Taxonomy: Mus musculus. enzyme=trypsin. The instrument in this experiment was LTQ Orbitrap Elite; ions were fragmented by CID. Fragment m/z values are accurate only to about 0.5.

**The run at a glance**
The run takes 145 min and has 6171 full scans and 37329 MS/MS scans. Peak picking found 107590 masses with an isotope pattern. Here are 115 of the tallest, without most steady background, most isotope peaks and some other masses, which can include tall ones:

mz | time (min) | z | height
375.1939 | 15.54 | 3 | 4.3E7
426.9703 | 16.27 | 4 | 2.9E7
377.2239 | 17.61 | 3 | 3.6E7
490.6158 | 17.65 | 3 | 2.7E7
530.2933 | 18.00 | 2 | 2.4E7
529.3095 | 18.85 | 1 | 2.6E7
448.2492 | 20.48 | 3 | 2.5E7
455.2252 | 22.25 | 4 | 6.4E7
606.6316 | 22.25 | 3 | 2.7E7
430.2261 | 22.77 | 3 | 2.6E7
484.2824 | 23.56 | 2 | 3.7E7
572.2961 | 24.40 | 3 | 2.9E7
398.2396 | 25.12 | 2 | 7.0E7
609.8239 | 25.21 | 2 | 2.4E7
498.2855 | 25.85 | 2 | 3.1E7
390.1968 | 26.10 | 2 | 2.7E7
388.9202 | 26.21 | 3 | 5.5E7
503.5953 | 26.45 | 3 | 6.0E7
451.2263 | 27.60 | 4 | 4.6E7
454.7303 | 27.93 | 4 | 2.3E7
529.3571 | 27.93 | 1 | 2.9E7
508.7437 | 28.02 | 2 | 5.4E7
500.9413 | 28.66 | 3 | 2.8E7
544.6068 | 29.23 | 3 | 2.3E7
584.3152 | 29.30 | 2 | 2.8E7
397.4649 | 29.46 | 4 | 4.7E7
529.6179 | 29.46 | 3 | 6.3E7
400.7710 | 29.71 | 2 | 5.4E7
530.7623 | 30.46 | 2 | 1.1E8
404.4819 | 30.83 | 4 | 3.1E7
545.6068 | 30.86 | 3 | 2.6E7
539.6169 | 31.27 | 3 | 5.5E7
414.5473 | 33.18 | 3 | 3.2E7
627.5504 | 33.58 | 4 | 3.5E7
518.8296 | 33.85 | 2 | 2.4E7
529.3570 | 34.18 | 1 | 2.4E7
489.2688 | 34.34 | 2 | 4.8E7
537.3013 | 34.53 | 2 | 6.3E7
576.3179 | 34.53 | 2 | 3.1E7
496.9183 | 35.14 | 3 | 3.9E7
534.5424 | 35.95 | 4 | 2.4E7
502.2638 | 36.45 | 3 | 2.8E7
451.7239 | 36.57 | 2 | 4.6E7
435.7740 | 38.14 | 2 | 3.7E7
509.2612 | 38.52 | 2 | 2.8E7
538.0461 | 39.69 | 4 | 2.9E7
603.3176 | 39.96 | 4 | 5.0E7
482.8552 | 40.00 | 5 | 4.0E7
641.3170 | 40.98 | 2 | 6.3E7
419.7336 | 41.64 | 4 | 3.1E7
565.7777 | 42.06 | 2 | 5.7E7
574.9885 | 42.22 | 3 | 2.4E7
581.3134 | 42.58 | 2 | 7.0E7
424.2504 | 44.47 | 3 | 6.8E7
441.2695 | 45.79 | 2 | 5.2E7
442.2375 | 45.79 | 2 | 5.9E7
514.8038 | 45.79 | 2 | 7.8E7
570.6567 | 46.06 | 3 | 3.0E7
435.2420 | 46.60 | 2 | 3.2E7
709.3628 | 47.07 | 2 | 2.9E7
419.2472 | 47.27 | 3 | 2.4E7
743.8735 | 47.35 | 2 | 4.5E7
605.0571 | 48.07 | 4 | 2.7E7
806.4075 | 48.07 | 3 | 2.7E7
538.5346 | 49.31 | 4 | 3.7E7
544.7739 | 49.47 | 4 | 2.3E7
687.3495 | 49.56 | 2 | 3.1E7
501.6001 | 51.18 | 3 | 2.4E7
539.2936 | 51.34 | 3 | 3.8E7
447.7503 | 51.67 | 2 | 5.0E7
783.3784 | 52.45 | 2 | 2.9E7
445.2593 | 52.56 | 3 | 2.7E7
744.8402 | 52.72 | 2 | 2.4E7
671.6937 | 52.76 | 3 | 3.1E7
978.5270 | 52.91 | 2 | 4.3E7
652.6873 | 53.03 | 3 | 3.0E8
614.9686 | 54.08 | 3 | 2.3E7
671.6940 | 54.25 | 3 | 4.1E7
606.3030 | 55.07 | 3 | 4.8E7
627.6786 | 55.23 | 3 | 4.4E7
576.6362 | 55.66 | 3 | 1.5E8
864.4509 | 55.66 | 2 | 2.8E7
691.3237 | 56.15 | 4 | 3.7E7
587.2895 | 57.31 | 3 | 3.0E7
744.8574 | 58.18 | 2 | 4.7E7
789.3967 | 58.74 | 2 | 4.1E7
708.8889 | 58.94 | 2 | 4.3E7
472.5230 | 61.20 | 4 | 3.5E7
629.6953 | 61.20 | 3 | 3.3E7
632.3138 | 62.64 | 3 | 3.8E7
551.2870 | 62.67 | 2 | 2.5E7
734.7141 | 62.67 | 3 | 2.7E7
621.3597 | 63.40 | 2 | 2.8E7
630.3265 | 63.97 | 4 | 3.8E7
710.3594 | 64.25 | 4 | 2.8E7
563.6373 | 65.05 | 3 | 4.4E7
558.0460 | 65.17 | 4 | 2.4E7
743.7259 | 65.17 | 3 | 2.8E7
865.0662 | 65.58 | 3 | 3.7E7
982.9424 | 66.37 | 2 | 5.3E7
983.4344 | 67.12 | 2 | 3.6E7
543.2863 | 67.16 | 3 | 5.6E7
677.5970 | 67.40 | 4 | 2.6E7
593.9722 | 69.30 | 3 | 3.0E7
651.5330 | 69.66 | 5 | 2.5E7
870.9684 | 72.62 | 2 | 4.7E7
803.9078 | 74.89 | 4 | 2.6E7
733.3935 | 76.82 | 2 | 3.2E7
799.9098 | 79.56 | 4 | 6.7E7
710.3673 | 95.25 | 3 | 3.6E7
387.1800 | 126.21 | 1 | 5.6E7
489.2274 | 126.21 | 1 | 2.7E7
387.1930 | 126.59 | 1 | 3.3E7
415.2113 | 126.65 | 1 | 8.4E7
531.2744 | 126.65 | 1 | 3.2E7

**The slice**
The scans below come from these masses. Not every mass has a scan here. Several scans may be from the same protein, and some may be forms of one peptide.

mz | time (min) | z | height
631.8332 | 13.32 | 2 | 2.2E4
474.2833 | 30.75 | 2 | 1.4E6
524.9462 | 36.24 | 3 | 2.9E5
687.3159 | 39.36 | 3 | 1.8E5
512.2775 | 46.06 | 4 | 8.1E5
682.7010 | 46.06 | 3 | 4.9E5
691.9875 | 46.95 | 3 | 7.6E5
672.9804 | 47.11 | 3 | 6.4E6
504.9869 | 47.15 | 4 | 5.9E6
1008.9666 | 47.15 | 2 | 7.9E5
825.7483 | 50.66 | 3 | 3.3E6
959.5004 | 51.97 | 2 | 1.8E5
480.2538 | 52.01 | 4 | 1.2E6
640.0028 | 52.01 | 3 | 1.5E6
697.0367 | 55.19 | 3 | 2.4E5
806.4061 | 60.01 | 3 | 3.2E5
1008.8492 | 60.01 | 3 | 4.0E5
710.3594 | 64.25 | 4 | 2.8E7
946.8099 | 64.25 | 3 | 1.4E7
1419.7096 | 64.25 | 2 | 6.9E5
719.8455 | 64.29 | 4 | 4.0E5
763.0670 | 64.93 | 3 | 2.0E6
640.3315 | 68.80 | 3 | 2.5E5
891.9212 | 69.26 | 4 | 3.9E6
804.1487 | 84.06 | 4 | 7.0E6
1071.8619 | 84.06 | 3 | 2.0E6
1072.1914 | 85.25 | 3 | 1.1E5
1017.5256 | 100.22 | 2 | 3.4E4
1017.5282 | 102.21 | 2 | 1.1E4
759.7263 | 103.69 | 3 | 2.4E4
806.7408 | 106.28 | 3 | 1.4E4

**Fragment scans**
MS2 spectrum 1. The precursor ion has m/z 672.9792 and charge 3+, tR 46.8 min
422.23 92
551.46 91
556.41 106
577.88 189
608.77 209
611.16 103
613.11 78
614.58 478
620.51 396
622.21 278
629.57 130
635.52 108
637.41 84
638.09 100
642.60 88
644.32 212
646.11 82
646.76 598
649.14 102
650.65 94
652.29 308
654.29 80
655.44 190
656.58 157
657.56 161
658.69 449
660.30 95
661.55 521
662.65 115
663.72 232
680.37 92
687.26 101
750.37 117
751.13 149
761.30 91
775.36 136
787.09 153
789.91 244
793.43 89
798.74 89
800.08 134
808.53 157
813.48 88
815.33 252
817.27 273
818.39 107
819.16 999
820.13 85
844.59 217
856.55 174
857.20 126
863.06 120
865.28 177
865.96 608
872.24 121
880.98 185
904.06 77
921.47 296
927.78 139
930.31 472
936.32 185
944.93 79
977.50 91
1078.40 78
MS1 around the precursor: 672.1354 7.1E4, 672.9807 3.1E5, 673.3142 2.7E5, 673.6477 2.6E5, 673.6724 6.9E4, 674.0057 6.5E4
Rank 1: SAETEKEMATMKEEFQK (99%)
Protein: Myosin-2 (Myh2, G3UW82) (or a close relative)
Explained peaks: 422.23: y3, 551.46: y4, 556.41: y9^2, 620.51: y15^3, 680.37: y5, 750.37: y12^2, 775.36: b7, 808.53: y6, 930.31: y15^2, 977.50: b9, 1078.40: b10

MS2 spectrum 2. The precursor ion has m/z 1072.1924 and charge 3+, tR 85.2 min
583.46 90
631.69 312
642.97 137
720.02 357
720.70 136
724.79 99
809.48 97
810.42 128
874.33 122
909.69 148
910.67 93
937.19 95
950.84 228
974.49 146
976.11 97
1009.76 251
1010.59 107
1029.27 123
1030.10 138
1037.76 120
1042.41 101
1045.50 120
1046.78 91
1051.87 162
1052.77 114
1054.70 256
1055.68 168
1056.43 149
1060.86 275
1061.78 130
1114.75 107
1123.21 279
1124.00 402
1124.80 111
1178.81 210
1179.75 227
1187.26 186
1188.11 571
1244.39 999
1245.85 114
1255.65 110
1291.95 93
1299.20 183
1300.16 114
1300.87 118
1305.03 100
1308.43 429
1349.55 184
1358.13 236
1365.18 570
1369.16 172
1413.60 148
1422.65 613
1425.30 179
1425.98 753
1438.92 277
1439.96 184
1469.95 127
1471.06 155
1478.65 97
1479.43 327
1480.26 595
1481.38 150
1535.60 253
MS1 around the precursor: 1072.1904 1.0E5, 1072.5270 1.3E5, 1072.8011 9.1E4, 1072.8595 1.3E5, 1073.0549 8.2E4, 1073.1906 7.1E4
Rank 1: EKNDLQLQVQAEAEGLADAEERC[Carbamidomethyl]DQ[Deamidated]LIK (65%); EKNDLQLQ[Deamidated]VQAEAEGLADAEERC[Carbamidomethyl]DQLIK (10%)
Same sequence; the site is what is uncertain.
Protein: Myosin-2 (Myh2, G3UW82), if the peptide is right
Explained peaks, taking the likeliest candidate: 631.69: y10^2, 874.33: y15^2, 974.49: y17^2, 1045.50: y8-17, 1124.00: y20^2, 1244.39: y22^2, 1308.43: y23^2, 1365.18: y24^2, 1422.65: y25^2, 1479.43: y26^2

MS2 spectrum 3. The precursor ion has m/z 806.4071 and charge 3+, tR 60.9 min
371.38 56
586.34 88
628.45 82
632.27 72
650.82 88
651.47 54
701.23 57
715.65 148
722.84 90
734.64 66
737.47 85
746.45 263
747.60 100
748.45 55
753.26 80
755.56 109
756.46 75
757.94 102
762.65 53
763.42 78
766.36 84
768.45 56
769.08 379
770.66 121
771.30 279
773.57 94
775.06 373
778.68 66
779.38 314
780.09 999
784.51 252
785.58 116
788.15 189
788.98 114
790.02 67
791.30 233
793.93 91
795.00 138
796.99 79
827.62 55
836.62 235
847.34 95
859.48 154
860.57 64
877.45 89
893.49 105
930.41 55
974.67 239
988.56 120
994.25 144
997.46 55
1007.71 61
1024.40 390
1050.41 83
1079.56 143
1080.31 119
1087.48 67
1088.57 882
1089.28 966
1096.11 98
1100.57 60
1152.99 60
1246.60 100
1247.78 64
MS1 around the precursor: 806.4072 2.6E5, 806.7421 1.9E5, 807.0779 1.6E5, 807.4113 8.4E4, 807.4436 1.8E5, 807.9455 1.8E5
Rank 1: IKEVTERAEDEEEINAELTAK (99%)
Protein: Myosin-2 (Myh2, G3UW82) (or a close relative)
Explained peaks: 371.38: b3, 586.34: b10^2, 632.27: y6, 650.82: b11^2, 715.65: b12^2, 746.45: y7, 747.60: y7 13C, 757.94: b20^3, 769.08: y20^3, 780.09: b13^2, 827.62: b14-18^2, 836.62: b14^2, 859.48: y8 or y15^2, 893.49: b15^2, 974.67: y17^2, 988.56: y9, 1024.40: y18^2, 1050.41: b18^2, 1088.57: y19^2, 1246.60: y11, 1247.78: y11 13C

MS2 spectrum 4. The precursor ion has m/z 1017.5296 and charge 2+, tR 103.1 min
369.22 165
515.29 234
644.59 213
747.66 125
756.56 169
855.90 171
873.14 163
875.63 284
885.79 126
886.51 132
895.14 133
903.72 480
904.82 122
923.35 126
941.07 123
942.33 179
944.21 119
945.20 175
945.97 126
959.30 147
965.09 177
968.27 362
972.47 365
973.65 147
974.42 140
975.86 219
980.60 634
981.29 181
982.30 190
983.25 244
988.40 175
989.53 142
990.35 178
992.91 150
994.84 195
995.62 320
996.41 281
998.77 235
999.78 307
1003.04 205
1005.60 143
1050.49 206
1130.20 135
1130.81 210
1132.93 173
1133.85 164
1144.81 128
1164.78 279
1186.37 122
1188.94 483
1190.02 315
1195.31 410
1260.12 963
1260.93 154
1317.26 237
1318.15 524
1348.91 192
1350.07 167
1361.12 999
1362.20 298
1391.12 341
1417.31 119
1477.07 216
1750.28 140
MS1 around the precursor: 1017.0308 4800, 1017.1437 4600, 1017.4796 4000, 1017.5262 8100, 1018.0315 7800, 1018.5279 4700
Rank 1: [Carbamidomethyl]-NLTEEMAGLDETIAKLTK (55%)
Protein: Myosin-2 (Myh2, G3UW82) (or a close relative), if the peptide is right
Explained peaks: 369.22: b3-17, 515.29: b4, 644.59: b5, 747.66: a6, 875.63: a8 or y16^2, 885.79: y8-18 or b8-18, 886.51: b8-17, 903.72: y8 or b8, 998.77: b9-18, 1188.94: y11, 1190.02: y11 13C, 1260.12: y12, 1260.93: y12 13C, 1391.12: y13, 1750.28: y16

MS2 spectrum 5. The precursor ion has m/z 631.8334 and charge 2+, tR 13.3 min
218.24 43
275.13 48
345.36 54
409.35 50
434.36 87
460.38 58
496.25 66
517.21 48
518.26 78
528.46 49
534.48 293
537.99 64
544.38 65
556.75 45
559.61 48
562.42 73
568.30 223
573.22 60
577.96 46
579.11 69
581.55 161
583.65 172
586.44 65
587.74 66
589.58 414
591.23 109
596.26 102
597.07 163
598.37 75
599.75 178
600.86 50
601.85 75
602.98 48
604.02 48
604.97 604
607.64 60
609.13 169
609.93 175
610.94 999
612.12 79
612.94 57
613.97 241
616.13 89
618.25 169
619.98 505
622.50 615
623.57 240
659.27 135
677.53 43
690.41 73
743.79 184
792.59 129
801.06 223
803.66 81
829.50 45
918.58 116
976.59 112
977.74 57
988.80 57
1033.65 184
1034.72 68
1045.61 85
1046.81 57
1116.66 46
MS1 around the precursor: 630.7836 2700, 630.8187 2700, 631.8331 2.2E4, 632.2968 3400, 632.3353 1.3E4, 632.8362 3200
Rank 1: TKDDLAK[Carbamidomethyl]SEAK (55%)
Protein: Myosin-2 (Myh2, G3UW82), if the peptide is right
Explained peaks: 218.24: y2, 345.36: b3, 434.36: y4, 517.21: y9^2, 573.22: b5, 581.55: y10^2, 622.50: parent-18^2, 690.41: y6, 803.66: y7, 829.50: b7, 918.58: y8, 1033.65: y9, 1034.72: y9 13C, 1045.61: b9, 1116.66: b10

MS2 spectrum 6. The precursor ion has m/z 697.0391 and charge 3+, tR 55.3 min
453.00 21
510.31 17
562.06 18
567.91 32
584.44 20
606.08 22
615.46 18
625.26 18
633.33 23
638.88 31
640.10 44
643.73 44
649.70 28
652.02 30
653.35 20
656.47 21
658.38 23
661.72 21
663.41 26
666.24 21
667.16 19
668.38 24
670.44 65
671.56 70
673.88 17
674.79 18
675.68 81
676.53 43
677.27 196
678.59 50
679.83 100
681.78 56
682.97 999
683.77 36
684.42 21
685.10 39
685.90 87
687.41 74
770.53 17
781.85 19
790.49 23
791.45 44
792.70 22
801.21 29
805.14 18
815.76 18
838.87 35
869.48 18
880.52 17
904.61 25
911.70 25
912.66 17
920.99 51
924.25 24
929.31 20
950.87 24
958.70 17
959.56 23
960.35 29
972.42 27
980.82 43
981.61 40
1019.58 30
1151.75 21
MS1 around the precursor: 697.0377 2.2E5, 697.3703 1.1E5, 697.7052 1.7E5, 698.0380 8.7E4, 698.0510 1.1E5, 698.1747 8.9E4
Rank 1: K[Carbamyl]ASEKLLGSIDIDHTQYK (30%); [Carbamyl]-KASEKLLGSIDIDHTQYK (10%)
Same sequence; the site is what is uncertain.
Protein: Myosin-2 (Myh2, G3UW82) (or a close relative), if the peptide is right
Explained peaks, taking the likeliest candidate: 638.88: y11^2, 658.38: y5-18, 791.45: y6, 904.61: y7, 924.25: y16^2, 959.56: y17^2, 1019.58: y8

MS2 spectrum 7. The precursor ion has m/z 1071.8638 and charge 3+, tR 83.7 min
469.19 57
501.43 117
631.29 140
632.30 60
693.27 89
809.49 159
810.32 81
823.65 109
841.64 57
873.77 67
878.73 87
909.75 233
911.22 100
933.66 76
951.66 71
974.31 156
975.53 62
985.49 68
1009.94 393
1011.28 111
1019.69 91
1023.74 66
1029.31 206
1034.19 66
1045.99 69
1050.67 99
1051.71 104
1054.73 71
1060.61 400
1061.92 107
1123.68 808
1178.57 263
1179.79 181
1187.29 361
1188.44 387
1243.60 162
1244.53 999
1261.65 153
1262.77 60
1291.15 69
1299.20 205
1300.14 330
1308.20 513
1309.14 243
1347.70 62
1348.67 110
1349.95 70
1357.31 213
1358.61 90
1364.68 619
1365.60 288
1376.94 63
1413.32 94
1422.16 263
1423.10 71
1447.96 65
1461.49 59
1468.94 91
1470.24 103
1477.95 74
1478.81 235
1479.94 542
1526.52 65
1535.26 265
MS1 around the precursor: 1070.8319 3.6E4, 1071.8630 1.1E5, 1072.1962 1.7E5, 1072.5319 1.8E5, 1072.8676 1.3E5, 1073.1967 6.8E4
Rank 1: EKNDLQLQVQAEAEGLADAEERC[Carbamidomethyl]DQLIK (99%)
Protein: Myosin-2 (Myh2, G3UW82)
Explained peaks: 469.19: b4-18, 501.43: y4, 631.29: y10^2, 809.49: y14^2, 841.64: b7, 909.75: y16^2 or y24^3, 974.31: y17^2, 1009.94: y18^2, 1050.67: b9-18, 1187.29: y21^2, 1243.60: y22^2 or y10-18, 1244.53: y10-17, 1261.65: y10, 1262.77: y10 13C, 1357.31: b24^2, 1358.61: y11-18, 1364.68: y24^2, 1422.16: y25^2, 1468.94: b26-18^2, 1477.95: b26^2, 1478.81: y26^2

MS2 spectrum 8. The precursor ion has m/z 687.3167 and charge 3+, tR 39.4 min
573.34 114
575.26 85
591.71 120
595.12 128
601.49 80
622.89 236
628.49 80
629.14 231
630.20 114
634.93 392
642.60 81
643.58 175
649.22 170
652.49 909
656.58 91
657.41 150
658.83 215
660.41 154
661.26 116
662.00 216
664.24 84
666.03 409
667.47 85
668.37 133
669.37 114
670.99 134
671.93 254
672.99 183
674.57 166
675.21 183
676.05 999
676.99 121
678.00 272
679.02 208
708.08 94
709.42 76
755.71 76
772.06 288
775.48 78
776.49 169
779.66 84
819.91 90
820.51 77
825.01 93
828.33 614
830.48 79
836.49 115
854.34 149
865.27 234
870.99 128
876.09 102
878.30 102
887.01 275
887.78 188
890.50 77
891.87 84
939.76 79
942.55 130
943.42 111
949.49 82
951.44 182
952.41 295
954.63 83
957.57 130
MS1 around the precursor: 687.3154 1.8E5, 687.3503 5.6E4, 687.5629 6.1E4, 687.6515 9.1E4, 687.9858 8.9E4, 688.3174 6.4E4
Rank 1: unidentified

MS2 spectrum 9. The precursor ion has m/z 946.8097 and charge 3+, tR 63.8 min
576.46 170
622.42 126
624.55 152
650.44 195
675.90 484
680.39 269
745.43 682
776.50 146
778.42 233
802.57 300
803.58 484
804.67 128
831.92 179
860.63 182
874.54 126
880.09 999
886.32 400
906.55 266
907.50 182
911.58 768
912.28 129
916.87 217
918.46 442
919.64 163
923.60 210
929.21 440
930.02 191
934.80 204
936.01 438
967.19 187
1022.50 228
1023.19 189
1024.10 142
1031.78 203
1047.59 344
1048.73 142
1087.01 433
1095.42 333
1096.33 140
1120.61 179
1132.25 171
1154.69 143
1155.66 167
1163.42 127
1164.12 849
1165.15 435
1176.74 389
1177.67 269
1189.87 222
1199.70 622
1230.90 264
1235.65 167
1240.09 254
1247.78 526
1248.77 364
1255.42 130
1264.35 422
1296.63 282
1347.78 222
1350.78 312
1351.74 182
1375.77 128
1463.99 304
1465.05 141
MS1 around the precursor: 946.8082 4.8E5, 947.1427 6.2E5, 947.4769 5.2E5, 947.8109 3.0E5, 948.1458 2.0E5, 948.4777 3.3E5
Rank 1: ALQEAHQQTLDDLQAEEDKVNTLTK (99%)
Protein: Myosin-2 (Myh2, G3UW82) (or a close relative)
Explained peaks: 576.46: y5, 622.42: a6, 624.55: y11^2, 650.44: b6, 675.90: b12^2, 776.50: y20^3, 778.42: b7, 802.57: y14^2, 803.58: y7, 804.67: y7 13C, 831.92: b15^2, 906.55: b8, 907.50: b8 13C, 916.87: y16^2, 918.46: y8, 919.64: y8 13C, 967.19: y17^2, 1047.59: y9, 1048.73: y9 13C, 1095.42: y19^2, 1120.61: b10, 1132.25: b20^2, 1176.74: y10, 1177.67: y10 13C, 1235.65: b11, 1240.09: b22^2, 1247.78: y11, 1248.77: y11 13C, 1350.78: b12, 1351.74: b12 13C, 1375.77: y12, 1463.99: b13, 1465.05: b13 13C

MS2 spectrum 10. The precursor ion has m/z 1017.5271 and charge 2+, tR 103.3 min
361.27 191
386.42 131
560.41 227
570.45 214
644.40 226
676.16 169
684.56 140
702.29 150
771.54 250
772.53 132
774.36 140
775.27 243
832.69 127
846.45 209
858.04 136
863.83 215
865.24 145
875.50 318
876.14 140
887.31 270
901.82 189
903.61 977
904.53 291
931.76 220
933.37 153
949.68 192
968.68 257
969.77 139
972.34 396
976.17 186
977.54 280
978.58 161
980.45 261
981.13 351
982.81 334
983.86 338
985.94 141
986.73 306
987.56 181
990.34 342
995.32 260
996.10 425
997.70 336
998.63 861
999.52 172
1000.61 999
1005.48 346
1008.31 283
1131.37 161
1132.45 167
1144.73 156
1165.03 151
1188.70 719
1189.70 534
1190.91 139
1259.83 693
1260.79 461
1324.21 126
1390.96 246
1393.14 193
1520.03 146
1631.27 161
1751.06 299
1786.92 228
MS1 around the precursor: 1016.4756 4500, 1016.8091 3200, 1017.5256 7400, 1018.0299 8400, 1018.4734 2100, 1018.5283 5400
Rank 1: [Carbamidomethyl]-NLTEEMAGLDETIAKLTK (85%)
Protein: Myosin-2 (Myh2, G3UW82) (or a close relative)
Explained peaks: 361.27: y3, 386.42: b3, 560.41: y5, 644.40: b5, 774.36: y7, 775.27: b6, 846.45: b7, 875.50: y16^2 or a8, 903.61: y8 or b8, 998.63: b9-18, 1188.70: y11, 1189.70: y11 13C, 1259.83: y12, 1260.79: y12 13C, 1390.96: y13, 1520.03: y14, 1786.92: b16

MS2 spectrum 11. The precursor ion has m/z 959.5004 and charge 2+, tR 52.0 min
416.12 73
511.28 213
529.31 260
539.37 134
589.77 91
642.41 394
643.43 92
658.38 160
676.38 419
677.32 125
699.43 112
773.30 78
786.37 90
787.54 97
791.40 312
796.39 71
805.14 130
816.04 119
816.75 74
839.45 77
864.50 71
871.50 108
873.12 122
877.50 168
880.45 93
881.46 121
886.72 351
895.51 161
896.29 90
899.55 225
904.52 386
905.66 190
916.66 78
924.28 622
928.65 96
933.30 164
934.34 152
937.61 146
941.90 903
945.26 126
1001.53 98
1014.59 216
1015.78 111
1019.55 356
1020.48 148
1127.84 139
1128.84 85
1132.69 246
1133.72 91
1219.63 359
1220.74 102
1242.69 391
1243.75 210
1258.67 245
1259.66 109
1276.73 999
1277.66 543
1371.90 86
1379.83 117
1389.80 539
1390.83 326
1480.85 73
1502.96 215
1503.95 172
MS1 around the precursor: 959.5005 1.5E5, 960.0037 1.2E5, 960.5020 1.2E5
Rank 1: ASEKLLGSIDIDHTQYK (99%)
Protein: Myosin-2 (Myh2, G3UW82) (or a close relative)
Explained peaks: 416.12: b4, 511.28: b5-18, 529.31: b5, 539.37: y4, 642.41: b6, 643.43: b6 13C, 658.38: y5-18, 676.38: y5, 677.32: y5 13C, 699.43: b7, 773.30: y6-18, 786.37: b8, 791.40: y6, 805.14: b15^2, 816.04: y14^2, 880.45: y15^2, 881.46: b9-18, 886.72: b16^2, 899.55: b9, 904.52: y7, 905.66: y7 13C, 924.28: y16^2, 1001.53: y8-18, 1014.59: b10, 1015.78: b10 13C, 1019.55: y8, 1020.48: y8 13C, 1132.69: y9, 1133.72: y9 13C, 1219.63: y10, 1220.74: y10 13C, 1242.69: b12, 1243.75: b12 13C, 1258.67: y11-18, 1276.73: y11, 1277.66: y11 13C, 1379.83: b13, 1389.80: y12, 1390.83: y12 13C, 1480.85: b14, 1502.96: y13, 1503.95: y13 13C

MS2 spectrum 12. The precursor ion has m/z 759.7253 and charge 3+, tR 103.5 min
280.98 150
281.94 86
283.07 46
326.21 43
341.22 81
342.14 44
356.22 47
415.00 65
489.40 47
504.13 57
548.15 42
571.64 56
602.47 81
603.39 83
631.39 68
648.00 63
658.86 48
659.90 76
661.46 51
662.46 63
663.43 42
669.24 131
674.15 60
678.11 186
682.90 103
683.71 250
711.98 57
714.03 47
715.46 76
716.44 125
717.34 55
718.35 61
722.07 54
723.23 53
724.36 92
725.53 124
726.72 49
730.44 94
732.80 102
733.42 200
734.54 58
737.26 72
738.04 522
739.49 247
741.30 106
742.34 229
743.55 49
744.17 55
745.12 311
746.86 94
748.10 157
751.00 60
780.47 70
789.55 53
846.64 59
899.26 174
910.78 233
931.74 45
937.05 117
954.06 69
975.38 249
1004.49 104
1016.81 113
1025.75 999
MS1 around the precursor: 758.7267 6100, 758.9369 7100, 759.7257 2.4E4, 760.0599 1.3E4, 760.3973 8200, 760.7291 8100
Rank 1: NLTEEMAGLDETIAKLTK[Carbamyl]EK (55%); NLTEEMAGLDETIAKLTKEK[Carbamyl] (15%); NLTEEMAGLDETIAK[Carbamyl]LTKEK (10%)
Same sequence; the site is what is uncertain.
Protein: Myosin-2 (Myh2, G3UW82) (or a close relative)
Explained peaks, taking the likeliest candidate: 602.47: y10^2 or b11^2, 659.90: y11^2, 661.46: y5, 716.44: y12^2, 718.35: b6, 745.12: y13^2 or b14^2, 780.47: y14^2, 789.55: y6, 910.78: y16^2, 975.38: y17^2, 1025.75: y18^2

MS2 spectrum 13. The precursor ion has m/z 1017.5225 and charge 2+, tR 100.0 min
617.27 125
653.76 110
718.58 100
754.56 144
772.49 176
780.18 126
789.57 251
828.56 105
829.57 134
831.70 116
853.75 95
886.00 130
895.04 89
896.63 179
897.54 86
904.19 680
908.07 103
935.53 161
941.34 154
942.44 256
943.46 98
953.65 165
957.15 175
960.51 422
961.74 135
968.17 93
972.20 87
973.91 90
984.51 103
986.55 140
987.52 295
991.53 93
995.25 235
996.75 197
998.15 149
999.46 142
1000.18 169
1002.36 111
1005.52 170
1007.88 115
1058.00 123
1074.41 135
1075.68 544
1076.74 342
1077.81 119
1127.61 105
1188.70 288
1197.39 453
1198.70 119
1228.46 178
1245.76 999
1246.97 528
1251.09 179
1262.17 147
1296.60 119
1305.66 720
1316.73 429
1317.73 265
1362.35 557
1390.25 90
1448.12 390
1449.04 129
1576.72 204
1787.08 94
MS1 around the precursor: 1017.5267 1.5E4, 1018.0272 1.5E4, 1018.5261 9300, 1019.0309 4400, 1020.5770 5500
Rank 1: NLTEEMAGLDETIAK[Carbamidomethyl]LTK (65%)
Protein: Myosin-2 (Myh2, G3UW82) (or a close relative), if the peptide is right
Explained peaks: 617.27: y5, 718.58: b6, 772.49: b7-17, 789.57: b7, 831.70: y7, 853.75: y15^2, 904.19: y16^2, 941.34: b9-18, 942.44: b9-17, 943.46: b9-17 13C, 960.51: y8, 1074.41: b10, 1075.68: y9, 1076.74: y9 13C, 1188.70: y10, 1245.76: y11, 1316.73: y12, 1317.73: y12 13C, 1448.12: y13, 1449.04: y13 13C, 1576.72: y14, 1787.08: b16

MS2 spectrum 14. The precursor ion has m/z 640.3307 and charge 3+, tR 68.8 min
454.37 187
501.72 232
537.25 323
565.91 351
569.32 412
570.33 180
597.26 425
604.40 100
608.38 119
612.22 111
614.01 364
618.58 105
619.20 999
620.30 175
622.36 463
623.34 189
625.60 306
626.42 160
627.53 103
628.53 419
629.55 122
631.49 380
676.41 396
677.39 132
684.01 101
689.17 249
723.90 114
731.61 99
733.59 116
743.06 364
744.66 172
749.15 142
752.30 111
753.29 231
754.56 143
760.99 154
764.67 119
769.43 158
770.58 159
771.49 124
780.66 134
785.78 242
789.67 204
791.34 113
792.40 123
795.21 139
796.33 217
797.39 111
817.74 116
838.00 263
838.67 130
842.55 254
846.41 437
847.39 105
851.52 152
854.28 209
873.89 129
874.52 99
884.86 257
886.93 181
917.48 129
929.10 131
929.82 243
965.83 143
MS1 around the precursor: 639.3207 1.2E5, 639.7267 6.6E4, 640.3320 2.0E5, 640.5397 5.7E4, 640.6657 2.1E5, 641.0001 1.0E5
Rank 1: [Carbamidomethyl]-VKNLTEEMAGLDETIAK (30%); VK[Carbamidomethyl]NLTEEMAGLDETIAK (25%); VKNLTEEM[Carbamidomethyl]AGLDETIAK (10%)
Same sequence; the site is what is uncertain.
Protein: Myosin-2 (Myh2, G3UW82) (or a close relative), if the peptide is right
Explained peaks, taking the likeliest candidate: 537.25: b9^2, 565.91: b10^2, 622.36: b11^2, 676.41: y6, 677.39: y6 13C, 744.66: b13^2, 760.99: y14^2, 789.67: y7, 795.21: b14^2, 846.41: y8, 847.39: y8 13C, 851.52: b15^2, 917.48: y9

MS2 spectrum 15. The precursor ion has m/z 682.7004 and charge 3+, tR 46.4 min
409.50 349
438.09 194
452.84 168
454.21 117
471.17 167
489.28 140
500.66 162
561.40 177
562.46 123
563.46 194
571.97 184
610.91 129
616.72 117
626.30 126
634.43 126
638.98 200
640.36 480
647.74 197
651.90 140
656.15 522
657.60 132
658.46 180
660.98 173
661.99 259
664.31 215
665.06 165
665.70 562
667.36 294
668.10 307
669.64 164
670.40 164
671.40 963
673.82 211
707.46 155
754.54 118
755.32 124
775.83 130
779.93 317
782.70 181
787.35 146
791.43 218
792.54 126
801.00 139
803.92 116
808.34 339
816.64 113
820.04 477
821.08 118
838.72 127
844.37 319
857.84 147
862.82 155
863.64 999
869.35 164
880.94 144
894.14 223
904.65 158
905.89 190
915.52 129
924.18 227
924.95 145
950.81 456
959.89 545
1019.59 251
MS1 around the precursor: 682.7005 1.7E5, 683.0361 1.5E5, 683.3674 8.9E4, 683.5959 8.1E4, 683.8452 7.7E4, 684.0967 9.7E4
Against scan 11, this peptide measures about 128.09 Da heavier. The peaks in common include that scan's y6, y7, y8 and y16^2. Shifted by that mass, divided by the ion's charge: scan 11's b15^2 to 869.35 (b16^2 here), b16^2 to 950.81 (b17^2 here).
Rank 1: KASEKLLGSIDIDHTQYK (99%)
Protein: Myosin-2 (Myh2, G3UW82) (or a close relative)
Explained peaks: 438.09: y3, 571.97: b11^2, 638.98: y11^2, 640.36: y17^3 or b6-17, 754.54: b14^2, 791.43: y6, 792.54: y6 13C, 869.35: b16^2, 904.65: y7, 924.18: y16^2, 950.81: b17^2, 959.89: y17^2, 1019.59: y8

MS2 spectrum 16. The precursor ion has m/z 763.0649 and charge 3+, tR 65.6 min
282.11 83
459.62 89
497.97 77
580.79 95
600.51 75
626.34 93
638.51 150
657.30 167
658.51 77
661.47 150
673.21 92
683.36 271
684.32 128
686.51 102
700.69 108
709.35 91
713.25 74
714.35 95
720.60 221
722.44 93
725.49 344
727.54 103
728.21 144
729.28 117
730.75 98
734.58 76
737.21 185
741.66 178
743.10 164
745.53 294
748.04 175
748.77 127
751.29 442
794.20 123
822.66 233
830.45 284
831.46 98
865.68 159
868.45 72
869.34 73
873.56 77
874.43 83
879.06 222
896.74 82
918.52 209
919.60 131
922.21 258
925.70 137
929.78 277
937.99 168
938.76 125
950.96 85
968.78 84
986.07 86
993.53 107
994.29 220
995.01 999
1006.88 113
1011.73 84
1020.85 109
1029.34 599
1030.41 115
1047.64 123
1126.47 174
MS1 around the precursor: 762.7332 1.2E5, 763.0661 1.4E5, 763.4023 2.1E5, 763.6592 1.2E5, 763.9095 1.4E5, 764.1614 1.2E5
Rank 1: IK[Carboxymethyl]LEQQVDDLEGSLEQEKK (40%)
Protein: Myosin-2 (Myh2, G3UW82) (or a close relative), if the peptide is right
Explained peaks: 282.11: b2-18, 580.79: y10^2, 638.51: y11^2, 661.47: y5, 725.49: y18^3, 745.53: y13^2, 873.56: y15^2, 918.52: y8, 919.60: y8 13C, 937.99: y16^2, 1006.88: b17^2, 1047.64: y9

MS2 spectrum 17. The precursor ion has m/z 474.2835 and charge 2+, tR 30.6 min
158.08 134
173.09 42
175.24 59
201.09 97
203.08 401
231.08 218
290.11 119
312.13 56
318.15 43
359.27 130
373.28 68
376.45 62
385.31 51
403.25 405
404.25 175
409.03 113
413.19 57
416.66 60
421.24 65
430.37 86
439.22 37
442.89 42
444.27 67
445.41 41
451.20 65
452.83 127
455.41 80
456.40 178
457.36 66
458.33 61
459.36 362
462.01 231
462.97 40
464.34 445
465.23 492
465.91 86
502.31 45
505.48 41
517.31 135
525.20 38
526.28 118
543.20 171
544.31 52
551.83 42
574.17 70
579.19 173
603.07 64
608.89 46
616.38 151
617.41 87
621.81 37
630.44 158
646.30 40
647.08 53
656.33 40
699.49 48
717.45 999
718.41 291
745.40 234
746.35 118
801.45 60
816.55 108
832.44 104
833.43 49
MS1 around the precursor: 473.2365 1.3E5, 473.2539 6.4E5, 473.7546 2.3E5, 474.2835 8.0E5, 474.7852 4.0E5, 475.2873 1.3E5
Rank 1: MVSLLKEK (99%)
Protein: Myosin-2 (Myh2, G3UW82)
Explained peaks: 203.08: a2, 231.08: b2, 290.11: a3, 318.15: b3, 359.27: y6^2, 403.25: a4, 404.25: y3, 409.03: y7^2, 413.19: b4-18, 465.23: parent-18^2, 517.31: y4, 526.28: b5-18, 544.31: b5, 630.44: y5, 699.49: y6-18, 717.45: y6, 718.41: y6 13C, 801.45: b7, 816.55: y7

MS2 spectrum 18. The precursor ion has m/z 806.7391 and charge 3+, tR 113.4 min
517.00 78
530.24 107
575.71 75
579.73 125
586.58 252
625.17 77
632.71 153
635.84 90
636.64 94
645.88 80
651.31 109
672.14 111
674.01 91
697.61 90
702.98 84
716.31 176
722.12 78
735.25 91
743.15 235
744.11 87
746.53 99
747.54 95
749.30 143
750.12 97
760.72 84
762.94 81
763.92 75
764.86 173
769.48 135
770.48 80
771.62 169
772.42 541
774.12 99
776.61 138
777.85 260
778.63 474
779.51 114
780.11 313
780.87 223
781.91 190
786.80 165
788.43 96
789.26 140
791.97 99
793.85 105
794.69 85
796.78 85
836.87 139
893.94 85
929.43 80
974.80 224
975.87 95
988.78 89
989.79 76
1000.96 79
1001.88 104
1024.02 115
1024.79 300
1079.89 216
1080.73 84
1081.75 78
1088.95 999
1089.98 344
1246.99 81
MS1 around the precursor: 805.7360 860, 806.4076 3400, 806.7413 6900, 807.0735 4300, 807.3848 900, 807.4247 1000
Rank 1: IKEVTERAEDEEEIN[Deamidated]AELTAK (30%)
Protein: Myosin-2 (Myh2, G3UW82) (or a close relative), if the peptide is right
Explained peaks: 586.58: b10^2, 746.53: y13^2, 780.11: b13^2, 893.94: b15^2, 929.43: b16^2, 1024.79: y18^2, 1088.95: y19^2

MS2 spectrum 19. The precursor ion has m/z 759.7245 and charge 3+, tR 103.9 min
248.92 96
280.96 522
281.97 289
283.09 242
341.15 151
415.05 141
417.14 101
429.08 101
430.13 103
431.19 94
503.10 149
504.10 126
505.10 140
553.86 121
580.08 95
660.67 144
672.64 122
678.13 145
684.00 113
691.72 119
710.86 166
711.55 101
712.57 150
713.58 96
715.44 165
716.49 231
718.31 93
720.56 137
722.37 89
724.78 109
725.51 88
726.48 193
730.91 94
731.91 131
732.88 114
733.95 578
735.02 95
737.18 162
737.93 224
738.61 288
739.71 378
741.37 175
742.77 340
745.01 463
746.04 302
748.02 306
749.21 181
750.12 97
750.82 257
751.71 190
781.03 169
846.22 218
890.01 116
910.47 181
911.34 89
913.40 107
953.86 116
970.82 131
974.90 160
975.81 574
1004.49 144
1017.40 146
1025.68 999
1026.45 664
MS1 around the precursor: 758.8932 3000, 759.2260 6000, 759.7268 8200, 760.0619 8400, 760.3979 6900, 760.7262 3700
Rank 1: NLTEEMAGLDETIAK[Carbamyl]LTKEK (25%); NLTEEMAGLDETIAKLTK[Carbamyl]EK (10%)
Same sequence; the site is what is uncertain.
Protein: Myosin-2 (Myh2, G3UW82) (or a close relative), if the peptide is right
Explained peaks, taking the likeliest candidate: 505.10: y4, 716.49: y12^2, 718.31: b6, 745.01: b14^2 or y13^2, 846.22: y15^2 or b8, 910.47: y16^2, 974.90: y17^2, 1025.68: y18^2

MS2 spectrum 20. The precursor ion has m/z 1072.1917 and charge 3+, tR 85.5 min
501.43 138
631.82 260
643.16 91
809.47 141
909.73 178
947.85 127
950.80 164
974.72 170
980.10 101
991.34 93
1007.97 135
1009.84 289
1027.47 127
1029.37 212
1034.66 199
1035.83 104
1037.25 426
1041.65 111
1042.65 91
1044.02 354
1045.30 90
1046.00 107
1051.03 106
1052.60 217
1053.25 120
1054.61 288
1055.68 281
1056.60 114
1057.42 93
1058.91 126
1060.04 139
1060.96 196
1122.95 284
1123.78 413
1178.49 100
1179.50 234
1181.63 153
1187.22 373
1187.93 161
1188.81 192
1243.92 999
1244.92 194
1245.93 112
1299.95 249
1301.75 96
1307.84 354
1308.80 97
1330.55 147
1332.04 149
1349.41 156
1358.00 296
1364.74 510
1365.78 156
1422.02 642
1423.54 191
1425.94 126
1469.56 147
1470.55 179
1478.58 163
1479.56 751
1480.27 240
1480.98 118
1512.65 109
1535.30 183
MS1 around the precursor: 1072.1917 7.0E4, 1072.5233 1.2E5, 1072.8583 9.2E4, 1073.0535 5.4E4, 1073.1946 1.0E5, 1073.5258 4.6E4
Rank 1: EKNDLQLQVQAEAEGLADAEERC[Carbamidomethyl]DQ[Deamidated]LIK (25%); EKNDLQ[Deamidated]LQVQAEAEGLADAEERC[Carbamidomethyl]DQLIK (15%); EKNDLQLQ[Deamidated]VQAEAEGLADAEERC[Carbamidomethyl]DQLIK (10%); EKNDLQLQVQ[Deamidated]AEAEGLADAEERC[Carbamidomethyl]DQLIK (5%)
Same sequence; the site is what is uncertain.
Protein: Myosin-2 (Myh2, G3UW82), if the peptide is right
Explained peaks, taking the likeliest candidate: 631.82: y10^2, 974.72: y17^2, 1009.84: y18^2, 1029.37: y27^3, 1123.78: y20^2, 1187.22: y21^2, 1243.92: y22^2, 1307.84: y23^2, 1364.74: y24^2, 1422.02: b25^2 or y25^2, 1479.56: y26^2

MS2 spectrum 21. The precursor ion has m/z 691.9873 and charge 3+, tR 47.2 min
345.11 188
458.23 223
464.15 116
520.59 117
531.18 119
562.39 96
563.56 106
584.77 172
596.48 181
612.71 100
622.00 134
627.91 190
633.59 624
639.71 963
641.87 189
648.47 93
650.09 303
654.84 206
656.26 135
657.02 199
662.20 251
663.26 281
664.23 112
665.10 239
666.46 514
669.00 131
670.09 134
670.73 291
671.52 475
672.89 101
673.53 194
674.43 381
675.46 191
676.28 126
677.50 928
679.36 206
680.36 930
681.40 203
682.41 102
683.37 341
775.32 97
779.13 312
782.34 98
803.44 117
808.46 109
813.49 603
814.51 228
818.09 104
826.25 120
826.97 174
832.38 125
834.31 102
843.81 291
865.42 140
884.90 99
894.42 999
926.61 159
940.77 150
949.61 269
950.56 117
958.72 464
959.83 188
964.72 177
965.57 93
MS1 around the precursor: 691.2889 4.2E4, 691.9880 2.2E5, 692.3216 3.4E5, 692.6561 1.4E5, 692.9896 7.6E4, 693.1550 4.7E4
Rank 1: no reliable match

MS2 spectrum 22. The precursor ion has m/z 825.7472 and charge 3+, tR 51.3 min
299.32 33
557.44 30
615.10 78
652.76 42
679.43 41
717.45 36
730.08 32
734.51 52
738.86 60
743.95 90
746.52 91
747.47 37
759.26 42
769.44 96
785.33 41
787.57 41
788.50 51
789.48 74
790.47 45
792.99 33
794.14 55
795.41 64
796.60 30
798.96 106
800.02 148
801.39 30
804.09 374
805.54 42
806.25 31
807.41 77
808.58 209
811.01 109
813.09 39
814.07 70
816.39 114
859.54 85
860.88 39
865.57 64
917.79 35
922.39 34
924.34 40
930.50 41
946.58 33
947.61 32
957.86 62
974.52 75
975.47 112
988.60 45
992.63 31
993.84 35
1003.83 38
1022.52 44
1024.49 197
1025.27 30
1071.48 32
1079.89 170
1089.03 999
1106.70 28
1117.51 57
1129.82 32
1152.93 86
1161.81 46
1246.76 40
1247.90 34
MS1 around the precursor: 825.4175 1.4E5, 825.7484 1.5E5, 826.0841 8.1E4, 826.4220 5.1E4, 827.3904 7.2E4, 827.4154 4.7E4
Rank 1: IK[Carboxymethyl]EVTERAEDEEEINAELTAK (35%)
Protein: Myosin-2 (Myh2, G3UW82) (or a close relative), if the peptide is right
Explained peaks: 746.52: y7, 747.47: y7 13C, 800.02: b13-18^2, 859.54: y8, 865.57: b14^2, 974.52: y17^2, 988.60: y9, 1022.52: b17^2, 1024.49: y18^2, 1079.89: y19-18^2 or y19-17^2, 1117.51: y10, 1129.82: b19^2, 1246.76: y11, 1247.90: y11 13C

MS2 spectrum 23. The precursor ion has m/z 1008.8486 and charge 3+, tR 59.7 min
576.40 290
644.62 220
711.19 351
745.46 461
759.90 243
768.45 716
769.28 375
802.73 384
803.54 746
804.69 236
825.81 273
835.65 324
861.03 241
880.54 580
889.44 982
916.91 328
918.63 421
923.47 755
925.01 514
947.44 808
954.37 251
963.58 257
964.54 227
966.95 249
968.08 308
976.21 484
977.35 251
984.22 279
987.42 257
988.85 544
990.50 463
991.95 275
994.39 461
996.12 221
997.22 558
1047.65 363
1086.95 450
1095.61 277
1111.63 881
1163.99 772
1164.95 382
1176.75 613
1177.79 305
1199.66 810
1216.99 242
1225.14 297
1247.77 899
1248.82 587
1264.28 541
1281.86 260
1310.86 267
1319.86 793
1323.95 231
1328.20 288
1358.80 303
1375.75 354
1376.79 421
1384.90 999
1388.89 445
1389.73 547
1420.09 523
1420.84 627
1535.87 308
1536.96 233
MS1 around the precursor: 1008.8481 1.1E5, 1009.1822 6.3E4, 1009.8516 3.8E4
Against scan 9, this peptide measures about 186.12 Da heavier. Shared peaks include that scan's y8, y9, y10, y11, y12, y14^2, y16^2 and y17^2. Shifted by that mass, divided by the ion's charge: scan 9's b15^2 to 925.01 (b16^2 here), b20^2 to 1225.14 (b21^2 here).
Rank 1: K[Carboxymethyl]ALQEAHQQTLDDLQAEEDKVNTLTK (65%)
Protein: Myosin-2 (Myh2, G3UW82) (or a close relative), if the peptide is right
Explained peaks: 576.40: y5, 759.90: b13-18^2, 802.73: y14^2, 803.54: y7, 804.69: y7 13C, 825.81: b14^2, 889.44: b15^2, 916.91: y16^2, 918.63: y8, 923.47: y24^3, 925.01: b16^2, 966.95: y17^2, 1047.65: y9, 1111.63: b19^2, 1163.99: y20^2, 1176.75: y10, 1177.79: y10 13C, 1225.14: b21^2, 1247.77: y11, 1248.82: y11 13C, 1323.95: b23-18^2, 1375.75: y12, 1420.09: y25^2

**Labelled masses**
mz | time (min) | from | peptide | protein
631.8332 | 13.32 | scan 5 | TKDDLAK[Carbamidomethyl]SEAK (uncertain) | Myh2, if the peptide is right
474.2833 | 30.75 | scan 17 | MVSLLKEK | Myh2
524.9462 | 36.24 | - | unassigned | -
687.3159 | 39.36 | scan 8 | unassigned | -
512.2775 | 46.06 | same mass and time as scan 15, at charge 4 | KASEKLLGSIDIDHTQYK | Myh2 (or a close relative)
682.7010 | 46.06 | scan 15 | KASEKLLGSIDIDHTQYK | Myh2 (or a close relative)
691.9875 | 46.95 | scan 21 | unassigned | -
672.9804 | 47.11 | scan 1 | SAETEKEMATMKEEFQK | Myh2 (or a close relative)
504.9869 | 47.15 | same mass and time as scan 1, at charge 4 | SAETEKEMATMKEEFQK | Myh2 (or a close relative)
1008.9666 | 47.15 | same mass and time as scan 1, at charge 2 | SAETEKEMATMKEEFQK | Myh2 (or a close relative)
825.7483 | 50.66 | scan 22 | IK[Carboxymethyl]EVTERAEDEEEINAELTAK (only a guess) | Myh2 (or a close relative), if the peptide is right
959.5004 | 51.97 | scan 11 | ASEKLLGSIDIDHTQYK | Myh2 (or a close relative)
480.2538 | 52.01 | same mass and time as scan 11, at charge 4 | ASEKLLGSIDIDHTQYK | Myh2 (or a close relative)
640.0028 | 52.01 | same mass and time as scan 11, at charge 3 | ASEKLLGSIDIDHTQYK | Myh2 (or a close relative)
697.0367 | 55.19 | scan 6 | K[Carbamyl]ASEKLLGSIDIDHTQYK (only a guess) | Myh2 (or a close relative), if the peptide is right
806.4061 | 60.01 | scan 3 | IKEVTERAEDEEEINAELTAK | Myh2 (or a close relative)
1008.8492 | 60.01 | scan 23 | K[Carboxymethyl]ALQEAHQQTLDDLQAEEDKVNTLTK (uncertain) | Myh2 (or a close relative), if the peptide is right
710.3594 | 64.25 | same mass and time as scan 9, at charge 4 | ALQEAHQQTLDDLQAEEDKVNTLTK | Myh2 (or a close relative)
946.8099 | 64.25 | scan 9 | ALQEAHQQTLDDLQAEEDKVNTLTK | Myh2 (or a close relative)
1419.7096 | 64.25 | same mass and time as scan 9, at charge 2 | ALQEAHQQTLDDLQAEEDKVNTLTK | Myh2 (or a close relative)
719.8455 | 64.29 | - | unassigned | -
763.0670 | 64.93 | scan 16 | IK[Carboxymethyl]LEQQVDDLEGSLEQEKK (only a guess) | Myh2 (or a close relative), if the peptide is right
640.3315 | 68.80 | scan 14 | [Carbamidomethyl]-VKNLTEEMAGLDETIAK (only a guess) | Myh2 (or a close relative), if the peptide is right
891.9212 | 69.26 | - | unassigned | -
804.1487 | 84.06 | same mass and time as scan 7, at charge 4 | EKNDLQLQVQAEAEGLADAEERC[Carbamidomethyl]DQLIK | Myh2
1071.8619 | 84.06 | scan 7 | EKNDLQLQVQAEAEGLADAEERC[Carbamidomethyl]DQLIK | Myh2
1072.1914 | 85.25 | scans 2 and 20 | EKNDLQLQVQAEAEGLADAEERC[Carbamidomethyl]DQ[Deamidated]LIK (uncertain) | Myh2, if the peptide is right
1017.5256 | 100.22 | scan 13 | NLTEEMAGLDETIAK[Carbamidomethyl]LTK (uncertain) | Myh2 (or a close relative), if the peptide is right
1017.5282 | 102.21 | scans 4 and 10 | [Carbamidomethyl]-NLTEEMAGLDETIAKLTK | Myh2 (or a close relative)
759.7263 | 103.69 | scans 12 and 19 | NLTEEMAGLDETIAKLTK[Carbamyl]EK (site uncertain) | Myh2 (or a close relative)
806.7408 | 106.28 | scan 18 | IKEVTERAEDEEEIN[Deamidated]AELTAK (only a guess) | Myh2 (or a close relative), if the peptide is right

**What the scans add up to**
- Scans 1, 3, 7, 9, 10, 11, 12, 15 and 17: 9 peptides of Myosin-2 (Myh2, G3UW82). These scans cover residues 747-764, 849-865, 884-917, 926-946, 984-1003 and 1005-1029 of its 1942 residues. 7 of the peptides could also come from a close relative. Scans 2, 4, 5, 6, 13, 14, 16, 18, 19, 20, 22 and 23 may belong here too.